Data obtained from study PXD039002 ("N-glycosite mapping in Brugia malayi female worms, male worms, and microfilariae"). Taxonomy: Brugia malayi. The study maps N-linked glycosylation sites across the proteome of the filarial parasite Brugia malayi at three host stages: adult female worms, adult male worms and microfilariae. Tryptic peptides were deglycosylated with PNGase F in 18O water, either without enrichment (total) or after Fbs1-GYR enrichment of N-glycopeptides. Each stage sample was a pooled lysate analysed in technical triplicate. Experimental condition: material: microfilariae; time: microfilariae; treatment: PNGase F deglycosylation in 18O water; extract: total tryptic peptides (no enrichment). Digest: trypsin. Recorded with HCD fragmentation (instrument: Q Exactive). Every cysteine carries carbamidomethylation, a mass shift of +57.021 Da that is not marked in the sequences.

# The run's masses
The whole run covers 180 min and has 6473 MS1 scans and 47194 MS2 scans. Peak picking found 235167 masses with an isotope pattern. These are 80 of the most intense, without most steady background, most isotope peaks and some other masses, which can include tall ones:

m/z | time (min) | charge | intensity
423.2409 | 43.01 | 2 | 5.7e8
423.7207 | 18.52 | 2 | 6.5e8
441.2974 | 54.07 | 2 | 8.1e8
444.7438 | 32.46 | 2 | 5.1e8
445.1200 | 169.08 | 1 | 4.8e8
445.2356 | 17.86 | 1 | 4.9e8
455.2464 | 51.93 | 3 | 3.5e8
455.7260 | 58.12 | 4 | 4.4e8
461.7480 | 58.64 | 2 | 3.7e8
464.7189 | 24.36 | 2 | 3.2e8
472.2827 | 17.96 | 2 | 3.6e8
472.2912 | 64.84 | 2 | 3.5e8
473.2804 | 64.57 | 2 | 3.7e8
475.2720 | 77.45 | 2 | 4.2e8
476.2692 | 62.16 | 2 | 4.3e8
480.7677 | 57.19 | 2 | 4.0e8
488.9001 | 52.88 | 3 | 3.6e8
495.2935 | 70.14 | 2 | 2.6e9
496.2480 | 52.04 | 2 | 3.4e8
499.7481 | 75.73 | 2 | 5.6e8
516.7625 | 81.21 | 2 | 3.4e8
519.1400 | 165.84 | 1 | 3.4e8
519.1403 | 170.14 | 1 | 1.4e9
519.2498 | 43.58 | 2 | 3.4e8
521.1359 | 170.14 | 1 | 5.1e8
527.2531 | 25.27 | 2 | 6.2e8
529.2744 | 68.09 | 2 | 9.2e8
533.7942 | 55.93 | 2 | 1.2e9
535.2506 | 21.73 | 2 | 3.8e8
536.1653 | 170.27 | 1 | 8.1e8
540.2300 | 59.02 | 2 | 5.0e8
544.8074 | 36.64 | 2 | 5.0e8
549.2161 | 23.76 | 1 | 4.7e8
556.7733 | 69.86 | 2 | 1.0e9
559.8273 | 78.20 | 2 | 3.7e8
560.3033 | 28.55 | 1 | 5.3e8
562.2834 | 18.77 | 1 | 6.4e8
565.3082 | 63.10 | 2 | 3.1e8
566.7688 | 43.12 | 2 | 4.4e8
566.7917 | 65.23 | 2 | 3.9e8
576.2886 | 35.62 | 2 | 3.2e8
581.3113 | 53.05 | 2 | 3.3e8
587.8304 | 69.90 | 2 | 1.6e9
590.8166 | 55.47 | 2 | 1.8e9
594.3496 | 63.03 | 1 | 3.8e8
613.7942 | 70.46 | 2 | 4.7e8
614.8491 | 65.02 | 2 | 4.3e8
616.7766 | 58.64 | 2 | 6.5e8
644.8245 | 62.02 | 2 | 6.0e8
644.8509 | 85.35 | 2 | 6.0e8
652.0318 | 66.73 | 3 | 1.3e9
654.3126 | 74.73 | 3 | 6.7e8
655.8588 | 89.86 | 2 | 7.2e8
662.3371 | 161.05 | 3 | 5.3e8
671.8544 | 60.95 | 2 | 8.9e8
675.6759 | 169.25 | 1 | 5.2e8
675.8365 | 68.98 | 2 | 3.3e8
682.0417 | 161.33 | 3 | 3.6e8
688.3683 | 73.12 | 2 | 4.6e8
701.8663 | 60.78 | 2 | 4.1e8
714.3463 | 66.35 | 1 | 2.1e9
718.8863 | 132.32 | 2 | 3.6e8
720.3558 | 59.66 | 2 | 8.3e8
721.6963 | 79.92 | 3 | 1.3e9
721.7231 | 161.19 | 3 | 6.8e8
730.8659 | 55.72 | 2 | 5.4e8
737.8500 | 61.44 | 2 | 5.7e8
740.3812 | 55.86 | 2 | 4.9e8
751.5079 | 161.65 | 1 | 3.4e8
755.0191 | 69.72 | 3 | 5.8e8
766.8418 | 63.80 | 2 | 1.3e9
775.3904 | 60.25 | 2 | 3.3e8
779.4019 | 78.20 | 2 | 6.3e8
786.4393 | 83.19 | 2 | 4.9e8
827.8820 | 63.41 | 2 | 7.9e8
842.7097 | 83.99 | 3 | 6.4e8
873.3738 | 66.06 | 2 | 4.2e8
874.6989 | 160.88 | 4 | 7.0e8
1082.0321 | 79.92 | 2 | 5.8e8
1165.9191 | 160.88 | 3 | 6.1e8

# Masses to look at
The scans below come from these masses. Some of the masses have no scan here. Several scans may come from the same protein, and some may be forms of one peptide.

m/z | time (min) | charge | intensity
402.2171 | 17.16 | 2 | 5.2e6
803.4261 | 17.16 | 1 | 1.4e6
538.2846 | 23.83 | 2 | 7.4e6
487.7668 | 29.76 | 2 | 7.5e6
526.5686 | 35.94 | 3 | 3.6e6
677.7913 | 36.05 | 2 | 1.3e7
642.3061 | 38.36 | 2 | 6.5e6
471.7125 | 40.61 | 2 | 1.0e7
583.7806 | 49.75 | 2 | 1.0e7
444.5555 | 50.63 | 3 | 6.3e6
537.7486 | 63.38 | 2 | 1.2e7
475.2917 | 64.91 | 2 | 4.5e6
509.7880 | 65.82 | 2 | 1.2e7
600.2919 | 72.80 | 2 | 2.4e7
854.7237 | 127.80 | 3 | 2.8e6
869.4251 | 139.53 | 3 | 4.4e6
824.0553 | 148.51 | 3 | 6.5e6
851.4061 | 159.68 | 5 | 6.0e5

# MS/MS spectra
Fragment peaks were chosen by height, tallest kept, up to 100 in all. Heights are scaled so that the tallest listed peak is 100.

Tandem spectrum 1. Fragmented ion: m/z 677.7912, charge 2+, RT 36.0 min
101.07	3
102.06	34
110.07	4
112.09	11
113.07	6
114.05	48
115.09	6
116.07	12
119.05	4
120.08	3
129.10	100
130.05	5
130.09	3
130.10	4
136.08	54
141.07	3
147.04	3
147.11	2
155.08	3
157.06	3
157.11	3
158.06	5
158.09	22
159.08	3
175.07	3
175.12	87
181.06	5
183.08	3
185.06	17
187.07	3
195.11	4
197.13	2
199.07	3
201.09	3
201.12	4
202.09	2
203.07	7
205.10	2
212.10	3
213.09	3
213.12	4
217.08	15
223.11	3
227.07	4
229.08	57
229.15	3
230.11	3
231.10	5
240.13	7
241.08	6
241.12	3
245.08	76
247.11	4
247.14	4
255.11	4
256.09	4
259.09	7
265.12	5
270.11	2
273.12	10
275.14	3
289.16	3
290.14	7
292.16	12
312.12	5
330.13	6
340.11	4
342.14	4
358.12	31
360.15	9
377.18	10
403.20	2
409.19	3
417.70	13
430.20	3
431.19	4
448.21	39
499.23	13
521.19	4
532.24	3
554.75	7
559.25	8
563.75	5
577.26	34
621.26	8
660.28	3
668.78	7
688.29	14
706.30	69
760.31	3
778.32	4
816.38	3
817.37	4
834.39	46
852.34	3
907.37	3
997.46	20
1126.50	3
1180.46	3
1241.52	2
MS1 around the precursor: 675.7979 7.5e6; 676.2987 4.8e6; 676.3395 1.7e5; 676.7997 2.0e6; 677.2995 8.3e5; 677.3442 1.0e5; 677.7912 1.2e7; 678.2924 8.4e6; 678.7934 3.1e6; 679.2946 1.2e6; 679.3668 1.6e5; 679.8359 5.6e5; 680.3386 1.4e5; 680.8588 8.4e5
Shortlist:
1. [Acetyl]-ADEYKEEASDR (confidence 99%)
Source protein: Bm8921 (Bm8921, A0A0J9XNK3)
Peak identities:
- 175.12: y1
- 245.08: internal DE
- 706.30: y6
- 229.08: b2
- 136.08: imm Y
- 114.05: b1
- 834.39: y7
- 448.21: y4
- 102.06: imm E
- 577.26: y5
- 358.12: b3
- 158.09: y1-NH3
- 997.46: y8
- 185.06: internal SD-H2O
- 217.08: internal DE-CO
- 688.29: y6-H2O
- 499.23: y8²⁺
- 417.70: y7²⁺
- 292.16: internal YK
- 112.09: imm R-NH3
- 273.12: y2-NH3
- 377.18: y3
- 360.15: y3-NH3
- 559.25: y5-H2O
- 621.26: y10²⁺
- 290.14: y2
- 668.78: p-H2O²⁺
- 554.75: y9-H2O²⁺
- 259.09: internal EE
- 203.07: internal SD
- 330.13: a3
- 241.08: internal EE-H2O
- 231.10: internal EE-CO
- 563.75: y9²⁺
- 227.07: internal DE-H2O
- 340.11: b3-H2O
- 778.32: b6
- 817.37: y7-NH3
- 431.19: y4-NH3
- 521.19: b4
- 141.07: internal AS-H2O
- 1126.50: y9
- 1180.46: b10
- 430.20: y4-H2O
- 907.37: b7
- 201.09: a2
- 760.31: b6-H2O
- 409.19: y7-NH3²⁺
- 159.08: internal AS
- 816.38: y7-H2O
- 157.11: y1-H2O
- 175.07: internal SD-CO
- 1241.52: y10

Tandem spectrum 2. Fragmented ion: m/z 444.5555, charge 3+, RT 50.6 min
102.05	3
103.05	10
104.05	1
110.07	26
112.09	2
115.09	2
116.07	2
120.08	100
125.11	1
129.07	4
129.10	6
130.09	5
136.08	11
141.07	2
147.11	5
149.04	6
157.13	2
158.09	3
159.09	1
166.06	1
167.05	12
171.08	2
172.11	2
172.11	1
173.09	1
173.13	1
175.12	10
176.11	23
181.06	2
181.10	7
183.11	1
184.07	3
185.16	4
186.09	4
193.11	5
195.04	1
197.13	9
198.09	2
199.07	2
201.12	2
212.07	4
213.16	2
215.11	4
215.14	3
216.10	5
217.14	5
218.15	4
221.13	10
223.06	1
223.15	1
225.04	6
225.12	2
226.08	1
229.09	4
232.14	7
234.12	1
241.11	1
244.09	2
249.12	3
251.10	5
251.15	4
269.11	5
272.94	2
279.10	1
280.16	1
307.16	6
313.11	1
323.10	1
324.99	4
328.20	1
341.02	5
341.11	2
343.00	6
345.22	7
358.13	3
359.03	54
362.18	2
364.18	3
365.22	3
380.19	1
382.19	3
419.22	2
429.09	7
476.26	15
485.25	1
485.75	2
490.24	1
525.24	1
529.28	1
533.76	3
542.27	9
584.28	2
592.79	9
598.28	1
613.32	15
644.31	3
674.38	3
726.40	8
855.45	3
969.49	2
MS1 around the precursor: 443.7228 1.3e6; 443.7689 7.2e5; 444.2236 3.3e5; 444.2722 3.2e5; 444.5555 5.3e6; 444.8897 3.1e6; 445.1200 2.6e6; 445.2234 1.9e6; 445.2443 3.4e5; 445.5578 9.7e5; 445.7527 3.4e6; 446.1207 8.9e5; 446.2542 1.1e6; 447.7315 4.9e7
Shortlist:
1. FTNNELHMIGR (confidence 99%)
Source protein: Bm8921 (Bm8921, A0A0J9XNK3)
Peak identities:
- 120.08: imm F
- 110.07: imm H
- 613.32: y5
- 476.26: y4
- 221.13: a2
- 175.12: y1
- 542.27: y9²⁺
- 592.79: y10²⁺
- 726.40: y6
- 345.22: y3
- 232.14: y2
- 307.16: y5²⁺
- 269.11: internal HM
- 216.10: internal TN
- 251.15: internal LH
- 215.11: y2-NH3
- 229.09: internal NN
- 158.09: y1-NH3
- 358.13: internal NNE
- 102.05: imm E
- 855.45: y7
- 382.19: internal LHM
- 533.76: y9-NH3²⁺
- 249.12: b2
- 112.09: imm R-NH3
- 362.18: internal ELH-H2O
- 244.09: internal NE
- 969.49: y8
- 584.28: y10-NH3²⁺
- 198.09: internal TN-H2O
- 419.22: y7-H2O²⁺
- 485.75: y8²⁺ M+1
- 485.25: y8²⁺
- 380.19: internal ELH
- 223.15: internal LH-CO
- 226.08: internal NE-H2O
- 104.05: imm M
- 241.11: internal HM-CO
- 328.20: y3-NH3

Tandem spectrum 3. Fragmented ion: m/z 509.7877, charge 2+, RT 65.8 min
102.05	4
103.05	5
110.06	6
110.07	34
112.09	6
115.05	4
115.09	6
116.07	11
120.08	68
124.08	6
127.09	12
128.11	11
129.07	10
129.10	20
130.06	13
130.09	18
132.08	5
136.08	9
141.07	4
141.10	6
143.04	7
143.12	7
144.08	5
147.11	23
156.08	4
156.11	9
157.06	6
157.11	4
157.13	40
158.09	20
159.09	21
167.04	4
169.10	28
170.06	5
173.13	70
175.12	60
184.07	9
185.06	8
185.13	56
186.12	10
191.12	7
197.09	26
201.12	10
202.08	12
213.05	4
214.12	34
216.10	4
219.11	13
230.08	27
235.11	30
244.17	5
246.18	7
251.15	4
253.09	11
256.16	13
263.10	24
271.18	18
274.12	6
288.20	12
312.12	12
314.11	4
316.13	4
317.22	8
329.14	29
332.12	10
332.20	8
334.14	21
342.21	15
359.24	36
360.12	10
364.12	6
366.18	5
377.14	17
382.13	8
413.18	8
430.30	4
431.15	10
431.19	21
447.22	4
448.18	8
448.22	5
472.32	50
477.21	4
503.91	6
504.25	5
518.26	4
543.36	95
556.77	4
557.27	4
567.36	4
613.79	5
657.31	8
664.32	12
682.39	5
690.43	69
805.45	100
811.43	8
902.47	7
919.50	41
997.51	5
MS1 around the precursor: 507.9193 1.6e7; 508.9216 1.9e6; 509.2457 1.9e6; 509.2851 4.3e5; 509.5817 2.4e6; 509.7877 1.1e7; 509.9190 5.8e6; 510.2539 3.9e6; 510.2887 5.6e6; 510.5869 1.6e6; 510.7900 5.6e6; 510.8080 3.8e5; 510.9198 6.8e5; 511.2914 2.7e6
Shortlist:
1. VNDFALAIR (confidence 99%)
Source protein: Cytochrome c oxidase subunit 5A, mitochondrial (Bma-cox-5A, A0A0H5SBT3)
Peak identities:
- 805.45: y7
- 543.36: y5
- 690.43: y6
- 120.08: imm F
- 175.12: y1
- 185.13: internal AL
- 472.32: y4
- 919.50: y8
- 157.13: internal AL-CO
- 359.24: y3
- 214.12: b2
- 235.11: internal DF-CO
- 329.14: b3
- 230.08: internal ND
- 197.09: b2-NH3
- 263.10: internal DF
- 334.14: internal DFA
- 158.09: y1-NH3
- 271.18: y2-NH3
- 377.14: internal NDF
- 342.21: y3-NH3
- 219.11: internal FA
- 256.16: internal ALA
- 288.20: y2
- 202.08: internal ND-CO
- 312.12: b3-NH3
- 186.12: a2
- 332.20: internal FAL
- 448.18: internal NDFA
- 902.47: y8-NH3
- 191.12: internal FA-CO
- 112.09: imm R-NH3
- 447.22: internal DFAL
- 157.11: y1-H2O

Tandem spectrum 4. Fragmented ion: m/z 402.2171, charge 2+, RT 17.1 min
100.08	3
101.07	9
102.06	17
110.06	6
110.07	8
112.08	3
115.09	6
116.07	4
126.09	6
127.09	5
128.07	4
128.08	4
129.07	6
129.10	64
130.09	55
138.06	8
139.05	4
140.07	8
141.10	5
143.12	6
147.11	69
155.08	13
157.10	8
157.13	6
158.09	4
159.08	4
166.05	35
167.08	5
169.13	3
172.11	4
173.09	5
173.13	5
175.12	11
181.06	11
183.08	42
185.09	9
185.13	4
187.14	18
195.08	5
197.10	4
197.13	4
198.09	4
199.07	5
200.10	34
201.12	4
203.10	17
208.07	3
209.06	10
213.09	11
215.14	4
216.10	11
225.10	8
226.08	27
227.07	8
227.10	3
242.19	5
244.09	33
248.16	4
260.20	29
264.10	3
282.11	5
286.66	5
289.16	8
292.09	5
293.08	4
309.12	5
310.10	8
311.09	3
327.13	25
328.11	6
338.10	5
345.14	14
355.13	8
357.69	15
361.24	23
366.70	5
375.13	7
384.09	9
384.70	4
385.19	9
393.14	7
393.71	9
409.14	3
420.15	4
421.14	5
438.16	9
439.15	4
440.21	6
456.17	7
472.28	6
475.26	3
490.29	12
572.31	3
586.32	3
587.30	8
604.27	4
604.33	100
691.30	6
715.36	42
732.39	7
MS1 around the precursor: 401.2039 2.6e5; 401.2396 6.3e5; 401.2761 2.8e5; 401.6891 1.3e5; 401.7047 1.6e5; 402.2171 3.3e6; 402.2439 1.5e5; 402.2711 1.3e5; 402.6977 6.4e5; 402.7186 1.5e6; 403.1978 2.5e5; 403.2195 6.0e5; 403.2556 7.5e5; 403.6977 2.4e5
Shortlist:
1. AQNETLK (confidence 99%)
Source protein: Bm8921 (Bm8921, A0A0J9XNK3)
Peak identities:
- 604.33: y5
- 147.11: y1
- 129.10: y1-H2O
- 130.09: y1-NH3
- 183.08: b2-NH3
- 715.36: y6-NH3
- 200.10: b2
- 244.09: internal NE
- 260.20: y2
- 226.08: internal NE-H2O
- 327.13: internal NET-H2O
- 361.24: y3
- 187.14: internal TL-CO
- 102.06: imm E
- 357.69: y6-H2O²⁺
- 345.14: internal NET
- 490.29: y4
- 216.10: internal NE-CO
- 101.07: imm Q
- 393.71: p-NH3²⁺
- 587.30: y5-NH3
- 732.39: y6
- 472.28: y4-H2O
- 366.70: y6²⁺
- 242.19: y2-H2O
- 172.11: a2
- 215.14: internal TL
- 197.13: internal TL-H2O
- 586.32: y5-H2O

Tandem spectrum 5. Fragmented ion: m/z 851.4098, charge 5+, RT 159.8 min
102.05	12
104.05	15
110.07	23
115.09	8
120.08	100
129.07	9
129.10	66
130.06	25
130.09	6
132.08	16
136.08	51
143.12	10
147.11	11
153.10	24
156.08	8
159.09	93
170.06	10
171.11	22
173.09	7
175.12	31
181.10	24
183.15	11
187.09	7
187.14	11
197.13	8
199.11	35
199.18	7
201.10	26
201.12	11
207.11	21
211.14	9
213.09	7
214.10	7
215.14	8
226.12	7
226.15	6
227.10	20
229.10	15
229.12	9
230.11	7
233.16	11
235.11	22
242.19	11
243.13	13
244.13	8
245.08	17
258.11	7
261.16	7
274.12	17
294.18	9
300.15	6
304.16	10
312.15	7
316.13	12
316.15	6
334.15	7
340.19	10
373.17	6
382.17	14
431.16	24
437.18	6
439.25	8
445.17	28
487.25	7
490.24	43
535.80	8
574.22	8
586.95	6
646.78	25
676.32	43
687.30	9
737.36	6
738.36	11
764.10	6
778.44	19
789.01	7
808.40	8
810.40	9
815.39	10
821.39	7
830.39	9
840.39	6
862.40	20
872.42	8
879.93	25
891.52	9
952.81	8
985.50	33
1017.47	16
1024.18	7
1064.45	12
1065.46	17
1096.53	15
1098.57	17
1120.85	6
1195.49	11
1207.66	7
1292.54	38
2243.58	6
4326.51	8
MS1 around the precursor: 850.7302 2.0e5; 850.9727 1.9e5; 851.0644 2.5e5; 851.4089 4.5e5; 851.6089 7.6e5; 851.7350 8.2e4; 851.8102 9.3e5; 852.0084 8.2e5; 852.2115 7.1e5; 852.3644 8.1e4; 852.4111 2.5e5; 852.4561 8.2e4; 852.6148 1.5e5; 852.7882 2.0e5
Shortlist: unknown

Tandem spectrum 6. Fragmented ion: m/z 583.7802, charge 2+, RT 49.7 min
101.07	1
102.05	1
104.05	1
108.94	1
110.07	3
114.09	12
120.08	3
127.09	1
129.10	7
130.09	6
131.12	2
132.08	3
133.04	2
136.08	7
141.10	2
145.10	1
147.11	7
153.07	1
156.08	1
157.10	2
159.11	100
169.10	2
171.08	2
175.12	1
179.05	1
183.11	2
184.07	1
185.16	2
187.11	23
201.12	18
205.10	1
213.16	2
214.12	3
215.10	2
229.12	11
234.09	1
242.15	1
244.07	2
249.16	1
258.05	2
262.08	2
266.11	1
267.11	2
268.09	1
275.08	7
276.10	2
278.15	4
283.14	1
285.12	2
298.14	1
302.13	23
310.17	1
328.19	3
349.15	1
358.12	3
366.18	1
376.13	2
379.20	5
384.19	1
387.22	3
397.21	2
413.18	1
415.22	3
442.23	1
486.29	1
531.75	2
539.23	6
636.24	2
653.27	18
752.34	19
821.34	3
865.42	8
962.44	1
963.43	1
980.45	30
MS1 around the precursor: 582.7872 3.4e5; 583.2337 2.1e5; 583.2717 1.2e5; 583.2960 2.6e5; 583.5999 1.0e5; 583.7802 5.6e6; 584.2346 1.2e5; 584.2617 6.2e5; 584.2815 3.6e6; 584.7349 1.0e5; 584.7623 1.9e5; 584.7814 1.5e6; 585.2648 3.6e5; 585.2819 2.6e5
Shortlist:
1. SVDLVNCTMK (confidence 99%)
Source protein: Bm8921 (Bm8921, A0A0J9XNK3)
Peak identities:
- 159.11: a2
- 980.45: y8
- 187.11: b2
- 302.13: b3
- 752.34: y6
- 201.12: internal DL-CO
- 653.27: y5
- 229.12: internal DL
- 865.42: y7
- 147.11: y1
- 275.08: internal NC
- 129.10: y1-H2O
- 539.23: y4
- 130.09: y1-NH3
- 379.20: y3
- 278.15: y2
- 214.12: internal VN
- 415.22: b4
- 328.19: internal VDL
- 358.12: internal NCT-H2O
- 387.22: a4
- 133.04: imm C(cam)
- 215.10: internal VD
- 636.24: y5-NH3
- 185.16: internal LV-CO
- 169.10: b2-H2O
- 376.13: internal NCT
- 531.75: y9-NH3²⁺
- 244.07: internal CT-H2O
- 397.21: b4-H2O
- 262.08: internal CT
- 213.16: internal LV
- 104.05: imm M
- 234.09: internal CT-CO
- 442.23: internal DLVN
- 963.43: y8-NH3
- 962.44: y8-H2O

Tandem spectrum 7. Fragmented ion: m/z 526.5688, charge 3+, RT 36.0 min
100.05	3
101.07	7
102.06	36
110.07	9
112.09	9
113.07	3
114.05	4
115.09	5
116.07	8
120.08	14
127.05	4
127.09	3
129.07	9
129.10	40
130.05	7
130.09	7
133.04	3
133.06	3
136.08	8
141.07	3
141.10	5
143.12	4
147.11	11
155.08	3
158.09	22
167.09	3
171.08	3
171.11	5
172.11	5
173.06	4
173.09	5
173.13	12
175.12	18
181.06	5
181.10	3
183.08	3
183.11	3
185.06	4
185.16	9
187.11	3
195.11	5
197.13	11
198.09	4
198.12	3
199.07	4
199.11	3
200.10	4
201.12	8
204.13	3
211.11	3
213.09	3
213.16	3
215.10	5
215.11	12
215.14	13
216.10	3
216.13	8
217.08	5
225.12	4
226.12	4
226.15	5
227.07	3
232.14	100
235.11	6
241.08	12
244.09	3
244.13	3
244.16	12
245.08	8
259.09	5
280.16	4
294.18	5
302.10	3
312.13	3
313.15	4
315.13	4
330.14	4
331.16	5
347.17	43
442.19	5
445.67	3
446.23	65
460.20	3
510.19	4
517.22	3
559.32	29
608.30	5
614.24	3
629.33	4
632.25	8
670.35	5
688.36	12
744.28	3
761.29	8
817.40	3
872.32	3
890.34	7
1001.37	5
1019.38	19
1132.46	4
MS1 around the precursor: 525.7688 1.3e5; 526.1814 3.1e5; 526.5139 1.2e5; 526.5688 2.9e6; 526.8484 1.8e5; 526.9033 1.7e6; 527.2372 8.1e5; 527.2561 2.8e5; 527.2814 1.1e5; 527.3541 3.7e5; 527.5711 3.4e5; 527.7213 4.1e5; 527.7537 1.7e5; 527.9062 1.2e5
Shortlist:
1. SKDEGDEEEIVDGR (confidence 98%)
Source protein: Bm8921 (Bm8921, A0A0J9XNK3)
Peak identities:
- 232.14: y2
- 446.23: y4
- 347.17: y3
- 102.06: imm E
- 559.32: y5
- 158.09: y1-NH3
- 1019.38: b9
- 175.12: y1
- 688.36: y6
- 215.11: y2-NH3
- 241.08: internal EE-H2O
- 112.09: imm R-NH3
- 185.16: internal IV-CO
- 632.25: b6
- 216.13: b2
- 245.08: internal DE
- 761.29: b7
- 890.34: b8
- 215.10: internal VD
- 670.35: y6-H2O
- 259.09: internal EE
- 442.19: b4-H2O
- 217.08: internal DE-CO
- 1001.37: b9-H2O
- 331.16: b3
- 173.06: internal GD
- 330.14: y3-NH3
- 1132.46: b10
- 510.19: b9²⁺
- 313.15: b3-H2O
- 280.16: y5²⁺
- 213.16: internal IV
- 614.24: b6-H2O
- 302.10: internal DEG
- 198.12: b2-H2O
- 445.67: b8²⁺
- 460.20: b4
- 817.40: y7
- 517.22: b5
- 187.11: internal VD-CO
- 244.13: internal KD
- 872.32: b8-H2O
- 227.07: internal DE-H2O
- 199.11: b2-NH3

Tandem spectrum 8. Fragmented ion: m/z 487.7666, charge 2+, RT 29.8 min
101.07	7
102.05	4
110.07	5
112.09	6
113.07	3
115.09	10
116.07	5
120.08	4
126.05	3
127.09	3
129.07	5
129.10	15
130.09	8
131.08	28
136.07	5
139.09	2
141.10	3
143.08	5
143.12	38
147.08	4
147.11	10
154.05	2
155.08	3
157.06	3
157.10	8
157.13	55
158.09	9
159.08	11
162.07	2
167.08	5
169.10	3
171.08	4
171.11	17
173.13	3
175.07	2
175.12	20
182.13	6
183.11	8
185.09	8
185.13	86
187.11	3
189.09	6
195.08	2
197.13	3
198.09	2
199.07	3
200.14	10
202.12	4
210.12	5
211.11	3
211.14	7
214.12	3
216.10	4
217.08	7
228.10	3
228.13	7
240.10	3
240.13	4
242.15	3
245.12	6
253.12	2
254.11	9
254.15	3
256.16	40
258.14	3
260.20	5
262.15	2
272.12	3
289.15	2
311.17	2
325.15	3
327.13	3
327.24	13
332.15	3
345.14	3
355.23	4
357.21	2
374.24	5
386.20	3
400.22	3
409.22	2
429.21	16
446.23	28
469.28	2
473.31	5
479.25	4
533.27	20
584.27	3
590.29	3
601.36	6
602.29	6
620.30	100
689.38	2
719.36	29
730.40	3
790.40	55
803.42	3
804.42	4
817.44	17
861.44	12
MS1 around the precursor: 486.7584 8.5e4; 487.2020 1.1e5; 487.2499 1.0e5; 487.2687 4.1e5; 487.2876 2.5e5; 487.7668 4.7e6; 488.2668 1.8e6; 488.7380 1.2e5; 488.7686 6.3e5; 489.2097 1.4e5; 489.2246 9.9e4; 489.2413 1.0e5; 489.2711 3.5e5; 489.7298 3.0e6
Shortlist:
1. LAAVSSPSSR (confidence 99%)
Source protein: Bm8921 (Bm8921, A0A0J9XNK3)
Peak identities:
- 620.30: y6
- 185.13: b2
- 790.40: y8
- 157.13: a2
- 256.16: b3
- 143.12: internal AV-CO
- 719.36: y7
- 446.23: y4
- 533.27: y5
- 175.12: y1
- 171.11: internal AV
- 429.21: y4-NH3
- 327.24: a4
- 861.44: y9
- 115.09: internal AA-CO
- 158.09: y1-NH3
- 254.11: internal SSP-H2O
- 185.09: internal SP
- 157.10: internal SP-CO
- 602.29: y6-H2O
- 112.09: imm R-NH3
- 245.12: y2-NH3
- 143.08: internal AA
- 167.08: internal SP-H2O
- 355.23: b4
- 147.08: internal SS-CO
- 240.13: internal AVS-H2O
- 479.25: p-NH3²⁺
- 272.12: internal SSP
- 187.11: internal VS
- 258.14: internal AVS
- 169.10: internal VS-H2O
- 242.15: internal AAV
- 332.15: y3-NH3
- 157.06: internal SS-H2O
- 262.15: y2
- 175.07: internal SS

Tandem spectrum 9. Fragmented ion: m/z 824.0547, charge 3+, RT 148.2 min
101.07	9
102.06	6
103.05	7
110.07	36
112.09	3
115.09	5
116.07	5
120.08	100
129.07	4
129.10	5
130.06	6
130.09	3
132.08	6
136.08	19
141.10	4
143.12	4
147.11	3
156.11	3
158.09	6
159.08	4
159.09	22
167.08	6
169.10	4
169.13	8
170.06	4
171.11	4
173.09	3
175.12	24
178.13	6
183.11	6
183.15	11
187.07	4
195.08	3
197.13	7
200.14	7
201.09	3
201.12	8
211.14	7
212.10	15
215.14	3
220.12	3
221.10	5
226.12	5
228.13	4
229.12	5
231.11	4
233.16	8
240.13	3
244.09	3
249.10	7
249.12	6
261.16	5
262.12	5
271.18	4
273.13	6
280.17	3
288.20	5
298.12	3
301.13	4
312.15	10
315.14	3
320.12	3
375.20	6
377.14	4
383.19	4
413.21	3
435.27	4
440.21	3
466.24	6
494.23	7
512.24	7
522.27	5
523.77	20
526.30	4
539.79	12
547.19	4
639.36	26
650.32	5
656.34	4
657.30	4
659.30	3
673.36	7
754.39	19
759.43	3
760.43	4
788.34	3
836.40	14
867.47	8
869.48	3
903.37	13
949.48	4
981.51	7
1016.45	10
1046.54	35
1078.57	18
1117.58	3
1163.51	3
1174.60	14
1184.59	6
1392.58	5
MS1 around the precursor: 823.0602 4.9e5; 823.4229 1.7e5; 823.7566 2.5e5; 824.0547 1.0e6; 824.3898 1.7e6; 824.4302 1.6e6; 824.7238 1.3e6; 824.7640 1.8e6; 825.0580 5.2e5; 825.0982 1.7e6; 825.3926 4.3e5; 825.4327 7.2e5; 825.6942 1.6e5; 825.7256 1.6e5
Shortlist:
1. LDQHYMDIFNDPNIDGFFLR (confidence 99%)
Source protein: Cytochrome c oxidase subunit 5A, mitochondrial (Bma-cox-5A, A0A0H5SBT3)
Peak identities:
- 120.08: imm F
- 110.07: imm H
- 639.36: y5
- 175.12: y1
- 754.39: y6
- 136.08: imm Y
- 1078.57: y9
- 212.10: internal PN
- 903.37: b7
- 539.79: y9²⁺
- 1016.45: b8
- 101.07: imm Q
- 867.47: y7
- 201.12: a2
- 233.16: internal IF-CO
- 981.51: y8
- 494.23: b4
- 200.14: internal NI-CO
- 158.09: y1-NH3
- 466.24: a4
- 273.13: internal HY-CO
- 375.20: internal IFN
- 229.12: b2
- 262.12: internal FN
- 288.20: y2
- 261.16: internal IF
- 1392.58: b11
- 435.27: y3
- 271.18: y2-NH3
- 657.30: b5
- 377.14: internal FND
- 301.13: internal HY
- 547.19: internal HYMD
- 228.13: internal NI
- 320.12: internal DGF
- 244.09: internal DQ
- 440.21: internal DPNI
- 788.34: b6
- 1163.51: b9
- 112.09: imm R-NH3

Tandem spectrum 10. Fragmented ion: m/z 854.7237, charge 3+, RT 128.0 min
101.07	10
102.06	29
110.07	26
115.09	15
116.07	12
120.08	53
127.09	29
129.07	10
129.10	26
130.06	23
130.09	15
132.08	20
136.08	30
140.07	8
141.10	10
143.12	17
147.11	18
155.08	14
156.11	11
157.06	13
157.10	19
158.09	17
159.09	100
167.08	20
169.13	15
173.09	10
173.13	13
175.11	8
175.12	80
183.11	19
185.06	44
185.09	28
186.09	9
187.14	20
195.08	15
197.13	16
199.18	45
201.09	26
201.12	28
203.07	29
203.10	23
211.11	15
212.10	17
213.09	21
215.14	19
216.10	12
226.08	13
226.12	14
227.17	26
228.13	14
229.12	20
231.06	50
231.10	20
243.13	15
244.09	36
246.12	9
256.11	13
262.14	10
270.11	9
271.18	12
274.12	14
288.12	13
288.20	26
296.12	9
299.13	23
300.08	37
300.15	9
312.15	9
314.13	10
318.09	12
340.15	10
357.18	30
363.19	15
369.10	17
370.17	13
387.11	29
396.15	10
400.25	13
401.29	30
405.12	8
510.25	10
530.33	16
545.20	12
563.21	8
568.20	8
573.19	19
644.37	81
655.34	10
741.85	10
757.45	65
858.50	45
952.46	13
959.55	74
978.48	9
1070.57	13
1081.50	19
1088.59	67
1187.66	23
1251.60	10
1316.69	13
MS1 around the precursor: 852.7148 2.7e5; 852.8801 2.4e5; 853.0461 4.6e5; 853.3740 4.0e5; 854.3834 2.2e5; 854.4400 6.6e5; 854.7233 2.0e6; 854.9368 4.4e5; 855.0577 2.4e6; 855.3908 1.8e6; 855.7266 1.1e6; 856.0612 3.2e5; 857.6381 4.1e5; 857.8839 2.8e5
Shortlist:
1. DDSSWGDGGPSNAEVETTINEILR (confidence 99%)
Source protein: Bm8921 (Bm8921, A0A0J9XNK3)
Peak identities:
- 159.09: imm W
- 644.37: y5
- 175.12: y1
- 959.55: y8
- 1088.59: y9
- 757.45: y6
- 231.06: b2
- 858.50: y7
- 300.08: b3-H2O
- 401.29: y3
- 357.18: internal INE
- 387.11: b4-H2O
- 203.07: a2
- 102.06: imm E
- 288.20: y2
- 299.13: internal PSN
- 1187.66: y10
- 573.19: b5-H2O
- 158.09: y1-NH3
- 212.10: internal GGP
- 530.33: y4
- 370.17: internal PSNA
- 1070.57: y9-H2O
- 1316.69: y11
- 318.09: b3
- 271.18: y2-NH3
- 300.15: internal AEV
- 405.12: b4
Probable co-eluting peptide: LLTEGIEALEEFTDK [z=2] - y1 147.11, b2 227.17, y2 262.14, y3 363.19, y4 510.25, y8 952.46, y9 1081.50

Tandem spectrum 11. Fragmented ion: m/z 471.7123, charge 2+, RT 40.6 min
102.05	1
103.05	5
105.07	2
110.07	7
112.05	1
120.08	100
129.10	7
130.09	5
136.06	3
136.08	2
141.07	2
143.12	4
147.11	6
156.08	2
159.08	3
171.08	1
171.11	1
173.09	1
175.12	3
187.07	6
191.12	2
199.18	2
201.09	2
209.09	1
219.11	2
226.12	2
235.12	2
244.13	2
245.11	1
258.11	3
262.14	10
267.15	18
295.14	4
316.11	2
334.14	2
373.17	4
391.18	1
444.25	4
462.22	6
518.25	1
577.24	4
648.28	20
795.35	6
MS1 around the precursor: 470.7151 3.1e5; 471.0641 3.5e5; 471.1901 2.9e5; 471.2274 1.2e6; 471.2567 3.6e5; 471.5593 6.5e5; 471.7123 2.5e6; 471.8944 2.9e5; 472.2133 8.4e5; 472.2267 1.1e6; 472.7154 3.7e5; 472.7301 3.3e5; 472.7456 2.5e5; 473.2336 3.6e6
Shortlist:
1. FFADAEDK (confidence 99%)
Source protein: Cytochrome c oxidase subunit 5A, mitochondrial (Bma-cox-5A, A0A0H5SBT3)
Peak identities:
- 120.08: imm F
- 648.28: y6
- 267.15: a2
- 262.14: y2
- 129.10: y1-H2O
- 462.22: y4
- 187.07: internal AD
- 147.11: y1
- 795.35: y7
- 130.09: y1-NH3
- 373.17: y3-H2O
- 577.24: y5
- 295.14: b2
- 159.08: internal AD-CO
- 258.11: internal ADA
- 316.11: internal DAE
- 334.14: internal FAD
- 191.12: internal FA-CO
- 201.09: internal AE
- 219.11: internal FA
- 244.13: y2-H2O
- 102.05: imm E
- 173.09: internal AE-CO
- 391.18: y3
- 245.11: y2-NH3

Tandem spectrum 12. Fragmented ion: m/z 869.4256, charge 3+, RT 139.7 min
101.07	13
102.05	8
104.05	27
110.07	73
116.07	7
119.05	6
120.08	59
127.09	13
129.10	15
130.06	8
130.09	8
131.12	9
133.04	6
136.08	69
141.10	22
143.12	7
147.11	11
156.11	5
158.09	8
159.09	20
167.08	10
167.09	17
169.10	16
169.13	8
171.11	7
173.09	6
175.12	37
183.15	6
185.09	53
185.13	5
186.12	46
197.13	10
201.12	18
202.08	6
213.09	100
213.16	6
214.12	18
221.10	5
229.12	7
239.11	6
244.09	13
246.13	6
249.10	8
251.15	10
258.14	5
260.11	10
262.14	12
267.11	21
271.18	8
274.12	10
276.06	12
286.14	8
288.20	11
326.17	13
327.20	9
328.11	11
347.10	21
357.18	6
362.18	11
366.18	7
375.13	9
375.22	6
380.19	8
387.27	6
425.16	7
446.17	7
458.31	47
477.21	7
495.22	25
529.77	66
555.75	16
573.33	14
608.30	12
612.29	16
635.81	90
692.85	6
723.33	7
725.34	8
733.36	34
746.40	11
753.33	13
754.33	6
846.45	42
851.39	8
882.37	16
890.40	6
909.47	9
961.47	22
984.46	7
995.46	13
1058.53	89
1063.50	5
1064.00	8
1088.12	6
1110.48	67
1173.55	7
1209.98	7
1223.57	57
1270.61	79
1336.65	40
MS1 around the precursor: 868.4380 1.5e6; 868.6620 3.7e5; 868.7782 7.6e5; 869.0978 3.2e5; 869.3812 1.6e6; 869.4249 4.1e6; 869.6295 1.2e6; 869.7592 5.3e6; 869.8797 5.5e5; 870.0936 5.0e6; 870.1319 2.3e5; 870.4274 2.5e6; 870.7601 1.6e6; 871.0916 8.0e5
Shortlist:
1. GAMQDLHELDIIPDPDICDAVLR (confidence 99%)
Source protein: Cytochrome c oxidase subunit 5A, mitochondrial (Bma-cox-5A, A0A0H5SBT3)
Peak identities:
- 213.09: internal PD
- 635.81: y11²⁺
- 1058.53: y9
- 1270.61: y11
- 110.07: imm H
- 1110.48: b10
- 529.77: y9²⁺
- 1223.57: b11
- 185.09: internal PD-CO
- 458.31: y4
- 846.45: y7
- 1336.65: b12
- 175.12: y1
- 733.36: y6
- 104.05: imm M
- 495.22: internal DLHE
- 961.47: y8
- 267.11: internal HE
- 347.10: internal CDA
- 201.12: internal DL-CO
- 612.29: b11²⁺
- 555.75: b10²⁺
- 882.37: b8
- 573.33: y5
- 244.09: internal QD
- 101.07: a2
- 753.33: b7
- 995.46: b9
- 326.17: internal IPD
- 276.06: internal CD
- 288.20: y2
- 328.11: internal DPD
- 362.18: internal LHE-H2O
- 251.15: internal LH
- 274.12: internal IC
- 260.11: b3
- 375.13: internal MQD
- 158.09: y1-NH3
- 271.18: y2-NH3
- 286.14: internal DAV
- 380.19: internal LHE
- 102.05: imm E
- 249.10: internal HE-H2O
- 725.34: a7
- 1173.55: y10
- 143.12: internal AV-CO
- 171.11: internal AV
- 446.17: internal AMQD
- 229.12: internal DL
- 366.18: internal DLH
- 425.16: internal PDPD
- 357.18: internal QDL
- 387.27: y3
- 133.04: imm C(cam)
- 239.11: internal HE-CO
- 213.16: internal VL
- 246.13: internal IC-CO

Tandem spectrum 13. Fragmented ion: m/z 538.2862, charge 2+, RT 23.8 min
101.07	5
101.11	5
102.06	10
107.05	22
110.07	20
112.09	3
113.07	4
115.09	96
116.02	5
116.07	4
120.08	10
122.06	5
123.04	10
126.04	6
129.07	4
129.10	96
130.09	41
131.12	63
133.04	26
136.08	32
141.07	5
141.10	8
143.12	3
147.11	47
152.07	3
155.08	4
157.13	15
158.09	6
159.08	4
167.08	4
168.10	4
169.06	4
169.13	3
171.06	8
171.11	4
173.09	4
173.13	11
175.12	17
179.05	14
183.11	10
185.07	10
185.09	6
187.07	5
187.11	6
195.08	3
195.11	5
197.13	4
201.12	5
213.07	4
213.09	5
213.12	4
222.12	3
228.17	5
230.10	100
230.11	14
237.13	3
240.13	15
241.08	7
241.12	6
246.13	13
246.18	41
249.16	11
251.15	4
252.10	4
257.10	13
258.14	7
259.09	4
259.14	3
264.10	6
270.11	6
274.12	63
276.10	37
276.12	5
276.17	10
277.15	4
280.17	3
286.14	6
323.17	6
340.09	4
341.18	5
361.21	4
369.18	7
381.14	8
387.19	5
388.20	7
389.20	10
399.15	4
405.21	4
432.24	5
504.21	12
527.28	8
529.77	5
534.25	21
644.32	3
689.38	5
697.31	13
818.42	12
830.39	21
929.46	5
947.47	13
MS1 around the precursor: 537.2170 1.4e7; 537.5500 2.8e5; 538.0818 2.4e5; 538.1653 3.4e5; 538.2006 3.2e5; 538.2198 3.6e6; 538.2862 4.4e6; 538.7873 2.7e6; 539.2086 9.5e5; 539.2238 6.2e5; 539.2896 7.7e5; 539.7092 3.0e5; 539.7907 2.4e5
Shortlist:
1. KEEGTVADVK (confidence 99%)
Source protein: Bm8921 (Bm8921, A0A0J9XNK3)
Peak identities:
- 129.10: y1-H2O
- 147.11: y1
- 246.18: y2
- 130.09: y1-NH3
- 830.39: b8
- 240.13: b2-H2O
- 947.47: y9
- 818.42: y8
- 102.06: imm E
- 369.18: b3-H2O
- 258.14: b2
- 241.12: b2-NH3
- 929.46: b9
- 689.38: y7
- 432.24: y4
- 529.77: p-NH3²⁺
- 387.19: b3
- 101.11: a1
- 228.17: y2-H2O
- 361.21: y3
- 644.32: b6

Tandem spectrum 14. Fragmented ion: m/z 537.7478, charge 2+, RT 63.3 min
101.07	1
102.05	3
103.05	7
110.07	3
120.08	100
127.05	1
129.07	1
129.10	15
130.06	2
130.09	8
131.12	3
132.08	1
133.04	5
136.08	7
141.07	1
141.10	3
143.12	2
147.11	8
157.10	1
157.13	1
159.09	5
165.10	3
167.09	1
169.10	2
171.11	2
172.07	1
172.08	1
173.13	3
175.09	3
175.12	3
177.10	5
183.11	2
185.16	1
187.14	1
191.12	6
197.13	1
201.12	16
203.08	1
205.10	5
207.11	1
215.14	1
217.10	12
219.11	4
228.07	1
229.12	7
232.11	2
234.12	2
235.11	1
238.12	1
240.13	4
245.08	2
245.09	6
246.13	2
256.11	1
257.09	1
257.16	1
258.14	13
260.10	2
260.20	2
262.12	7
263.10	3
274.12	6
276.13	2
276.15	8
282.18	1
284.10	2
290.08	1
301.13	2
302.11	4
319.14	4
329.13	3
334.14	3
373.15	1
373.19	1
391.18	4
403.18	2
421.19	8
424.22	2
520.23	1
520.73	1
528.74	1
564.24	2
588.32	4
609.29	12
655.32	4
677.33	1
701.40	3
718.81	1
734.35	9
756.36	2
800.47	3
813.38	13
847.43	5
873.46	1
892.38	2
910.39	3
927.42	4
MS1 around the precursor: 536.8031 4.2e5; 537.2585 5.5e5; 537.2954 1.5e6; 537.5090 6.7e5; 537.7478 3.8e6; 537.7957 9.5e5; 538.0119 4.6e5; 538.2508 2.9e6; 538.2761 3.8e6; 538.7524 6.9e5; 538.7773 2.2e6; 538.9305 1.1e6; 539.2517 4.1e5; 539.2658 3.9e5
Shortlist:
1. FNGFAFDEK (confidence 99%)
Source protein: Bm8921 (Bm8921, A0A0J9XNK3)
Peak identities:
- 120.08: imm F
- 129.10: y1-H2O
- 813.38: y7
- 258.14: y2-H2O
- 609.29: y5
- 147.11: y1
- 130.09: y1-NH3
- 276.15: y2
- 262.12: b2
- 245.09: b2-NH3
- 191.12: internal FA-CO
- 177.10: internal GF-CO
- 205.10: internal GF
- 302.11: b3-NH3
- 391.18: y3
- 927.42: y8
- 319.14: b3
- 219.11: internal FA
- 910.39: y8-NH3
- 102.05: imm E
- 263.10: internal FD
- 334.14: internal AFD
- 276.13: internal GFA
- 245.08: internal DE
- 756.36: y6
- 234.12: a2
- 301.13: b3-H2O
- 235.11: internal FD-CO
- 528.74: p-H2O²⁺
- 172.07: internal NG
Probable co-eluting peptide: DLLGLCEQK [z=2] - b2 229.12, y4 564.24, y5 677.33, y6 734.35, y7 847.43

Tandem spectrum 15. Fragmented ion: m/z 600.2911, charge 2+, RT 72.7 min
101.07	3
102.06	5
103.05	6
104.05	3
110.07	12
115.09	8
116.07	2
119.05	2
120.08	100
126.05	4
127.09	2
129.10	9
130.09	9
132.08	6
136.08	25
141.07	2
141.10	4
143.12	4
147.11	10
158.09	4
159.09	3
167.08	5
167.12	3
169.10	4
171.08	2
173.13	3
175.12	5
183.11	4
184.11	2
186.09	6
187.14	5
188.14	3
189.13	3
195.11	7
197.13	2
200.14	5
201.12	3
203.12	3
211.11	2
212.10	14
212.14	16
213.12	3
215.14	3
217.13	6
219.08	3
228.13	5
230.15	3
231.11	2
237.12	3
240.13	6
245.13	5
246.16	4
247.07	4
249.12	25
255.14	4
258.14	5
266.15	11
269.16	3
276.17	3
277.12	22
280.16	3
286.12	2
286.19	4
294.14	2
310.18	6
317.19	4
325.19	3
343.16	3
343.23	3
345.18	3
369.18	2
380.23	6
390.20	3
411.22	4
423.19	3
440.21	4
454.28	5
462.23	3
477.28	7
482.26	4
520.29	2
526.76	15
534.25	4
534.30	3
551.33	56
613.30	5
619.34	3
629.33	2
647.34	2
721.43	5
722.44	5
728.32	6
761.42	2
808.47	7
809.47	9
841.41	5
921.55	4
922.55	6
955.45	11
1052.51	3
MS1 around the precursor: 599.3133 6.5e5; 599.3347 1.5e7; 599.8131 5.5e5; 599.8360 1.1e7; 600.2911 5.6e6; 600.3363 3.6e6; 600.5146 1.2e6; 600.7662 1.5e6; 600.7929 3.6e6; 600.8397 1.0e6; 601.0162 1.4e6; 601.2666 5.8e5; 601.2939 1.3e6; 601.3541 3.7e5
Shortlist:
1. FPNLDMATYK (confidence 99%)
Source protein: Bm8921 (Bm8921, A0A0J9XNK3)
Peak identities:
- 120.08: imm F
- 136.08: imm Y
- 526.76: y9²⁺
- 955.45: y8
- 147.11: y1
- 129.10: y1-H2O
- 130.09: y1-NH3
- 217.13: a2
- 728.32: y6
- 310.18: y2
- 841.41: y7
- 613.30: y5
- 245.13: b2
- 440.21: internal PNLD
- 411.22: y3
- 482.26: y4
- 104.05: imm M
- 325.19: internal PNL
- 343.16: internal NLD
- 1052.51: y9

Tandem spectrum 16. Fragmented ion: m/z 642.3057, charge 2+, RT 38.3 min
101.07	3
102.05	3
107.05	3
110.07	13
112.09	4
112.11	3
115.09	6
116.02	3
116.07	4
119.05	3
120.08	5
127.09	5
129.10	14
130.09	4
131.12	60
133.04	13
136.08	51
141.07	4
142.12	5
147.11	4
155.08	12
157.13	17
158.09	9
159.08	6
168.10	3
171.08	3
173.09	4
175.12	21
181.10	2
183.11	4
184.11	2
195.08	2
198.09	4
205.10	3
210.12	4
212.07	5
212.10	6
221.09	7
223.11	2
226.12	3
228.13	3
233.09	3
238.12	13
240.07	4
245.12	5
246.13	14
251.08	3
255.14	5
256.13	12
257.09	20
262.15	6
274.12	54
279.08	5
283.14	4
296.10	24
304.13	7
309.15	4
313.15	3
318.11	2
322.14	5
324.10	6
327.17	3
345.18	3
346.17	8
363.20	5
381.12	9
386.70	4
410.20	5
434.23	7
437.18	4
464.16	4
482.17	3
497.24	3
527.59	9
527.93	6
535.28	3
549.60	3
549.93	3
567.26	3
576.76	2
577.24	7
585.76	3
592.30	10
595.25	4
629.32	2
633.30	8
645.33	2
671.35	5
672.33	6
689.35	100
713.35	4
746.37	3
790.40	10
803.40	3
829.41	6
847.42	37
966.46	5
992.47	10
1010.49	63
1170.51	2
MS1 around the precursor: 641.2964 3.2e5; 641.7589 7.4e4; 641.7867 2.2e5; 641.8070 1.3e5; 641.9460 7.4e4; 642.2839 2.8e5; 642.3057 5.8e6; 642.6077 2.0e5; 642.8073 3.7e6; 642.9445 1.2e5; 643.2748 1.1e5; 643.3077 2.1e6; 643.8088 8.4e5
Shortlist:
1. LCYGTPGTATSR (confidence 99%)
Source protein: Bm8921 (Bm8921, A0A0J9XNK3)
Peak identities:
- 689.35: y7
- 1010.49: y10
- 274.12: b2
- 136.08: imm Y
- 847.42: y9
- 296.10: internal CY-CO
- 175.12: y1
- 246.13: a2
- 133.04: imm C(cam)
- 238.12: internal GTP-H2O
- 155.08: internal PG
- 256.13: internal GTP
- 992.47: y10-H2O
- 592.30: y6
- 790.40: y8
- 381.12: internal CYG
- 158.09: y1-NH3
- 633.30: p-H2O²⁺
- 346.17: y3-NH3
- 577.24: b5-H2O
- 434.23: y4
- 304.13: internal YGT-H2O
- 221.09: internal YG
- 672.33: y7-NH3
- 324.10: internal CY
- 262.15: y2
- 829.41: y9-H2O
- 159.08: internal GT
- 127.09: internal PG-CO
- 363.20: y3
- 322.14: internal YGT
- 671.35: y7-H2O
- 245.12: y2-NH3
- 112.09: imm R-NH3
- 595.25: b5
- 173.09: internal TA
- 437.18: b3
- 141.07: internal GT-H2O
- 386.70: y8-H2O²⁺
- 585.76: y11²⁺
- 327.17: internal PGTA
- 345.18: y7²⁺
- 535.28: y5
- 482.17: internal CYGT
- 313.15: internal GTPG
- 567.26: a5
- 576.76: y11-H2O²⁺
- 1170.51: y11

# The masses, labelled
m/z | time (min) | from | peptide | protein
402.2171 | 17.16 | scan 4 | AQNETLK | Bm8921 (A0A0J9XNK3)
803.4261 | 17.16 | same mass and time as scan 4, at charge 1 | AQNETLK | Bm8921 (A0A0J9XNK3)
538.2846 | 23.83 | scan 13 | KEEGTVADVK | Bm8921 (A0A0J9XNK3)
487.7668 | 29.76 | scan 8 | LAAVSSPSSR | Bm8921 (A0A0J9XNK3)
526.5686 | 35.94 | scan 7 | SKDEGDEEEIVDGR | Bm8921 (A0A0J9XNK3)
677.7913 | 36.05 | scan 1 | [Acetyl]-ADEYKEEASDR | Bm8921 (A0A0J9XNK3)
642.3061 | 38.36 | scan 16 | LCYGTPGTATSR | Bm8921 (A0A0J9XNK3)
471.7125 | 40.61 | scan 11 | FFADAEDK | Bma-cox-5A
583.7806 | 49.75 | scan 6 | SVDLVNCTMK | Bm8921 (A0A0J9XNK3)
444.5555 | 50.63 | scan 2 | FTNNELHMIGR | Bm8921 (A0A0J9XNK3)
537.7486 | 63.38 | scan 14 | FNGFAFDEK | Bm8921 (A0A0J9XNK3)
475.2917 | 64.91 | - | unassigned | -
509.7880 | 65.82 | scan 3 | VNDFALAIR | Bma-cox-5A
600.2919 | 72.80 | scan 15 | FPNLDMATYK | Bm8921 (A0A0J9XNK3)
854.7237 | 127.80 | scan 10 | DDSSWGDGGPSNAEVETTINEILR | Bm8921 (A0A0J9XNK3)
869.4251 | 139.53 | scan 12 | GAMQDLHELDIIPDPDICDAVLR | Bma-cox-5A
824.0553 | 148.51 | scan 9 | LDQHYMDIFNDPNIDGFFLR | Bma-cox-5A
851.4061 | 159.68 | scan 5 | unassigned | -

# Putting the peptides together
- Scans 1, 2, 4, 6, 7, 8, 10, 13, 14, 15 and 16: 11 peptides of Bm8921 (Bm8921, A0A0J9XNK3). These scans cover residues 2-12, 19-42, 123-132, 158-164, 169-180, 187-195, 209-219, 339-372 and 382-391 of its 408 residues.
- Scans 3, 9, 11 and 12: 4 peptides of Cytochrome c oxidase subunit 5A, mitochondrial (Bma-cox-5A, A0A0H5SBT3). These scans cover residues 32-39, 41-83 and 88-96 of its 167 residues.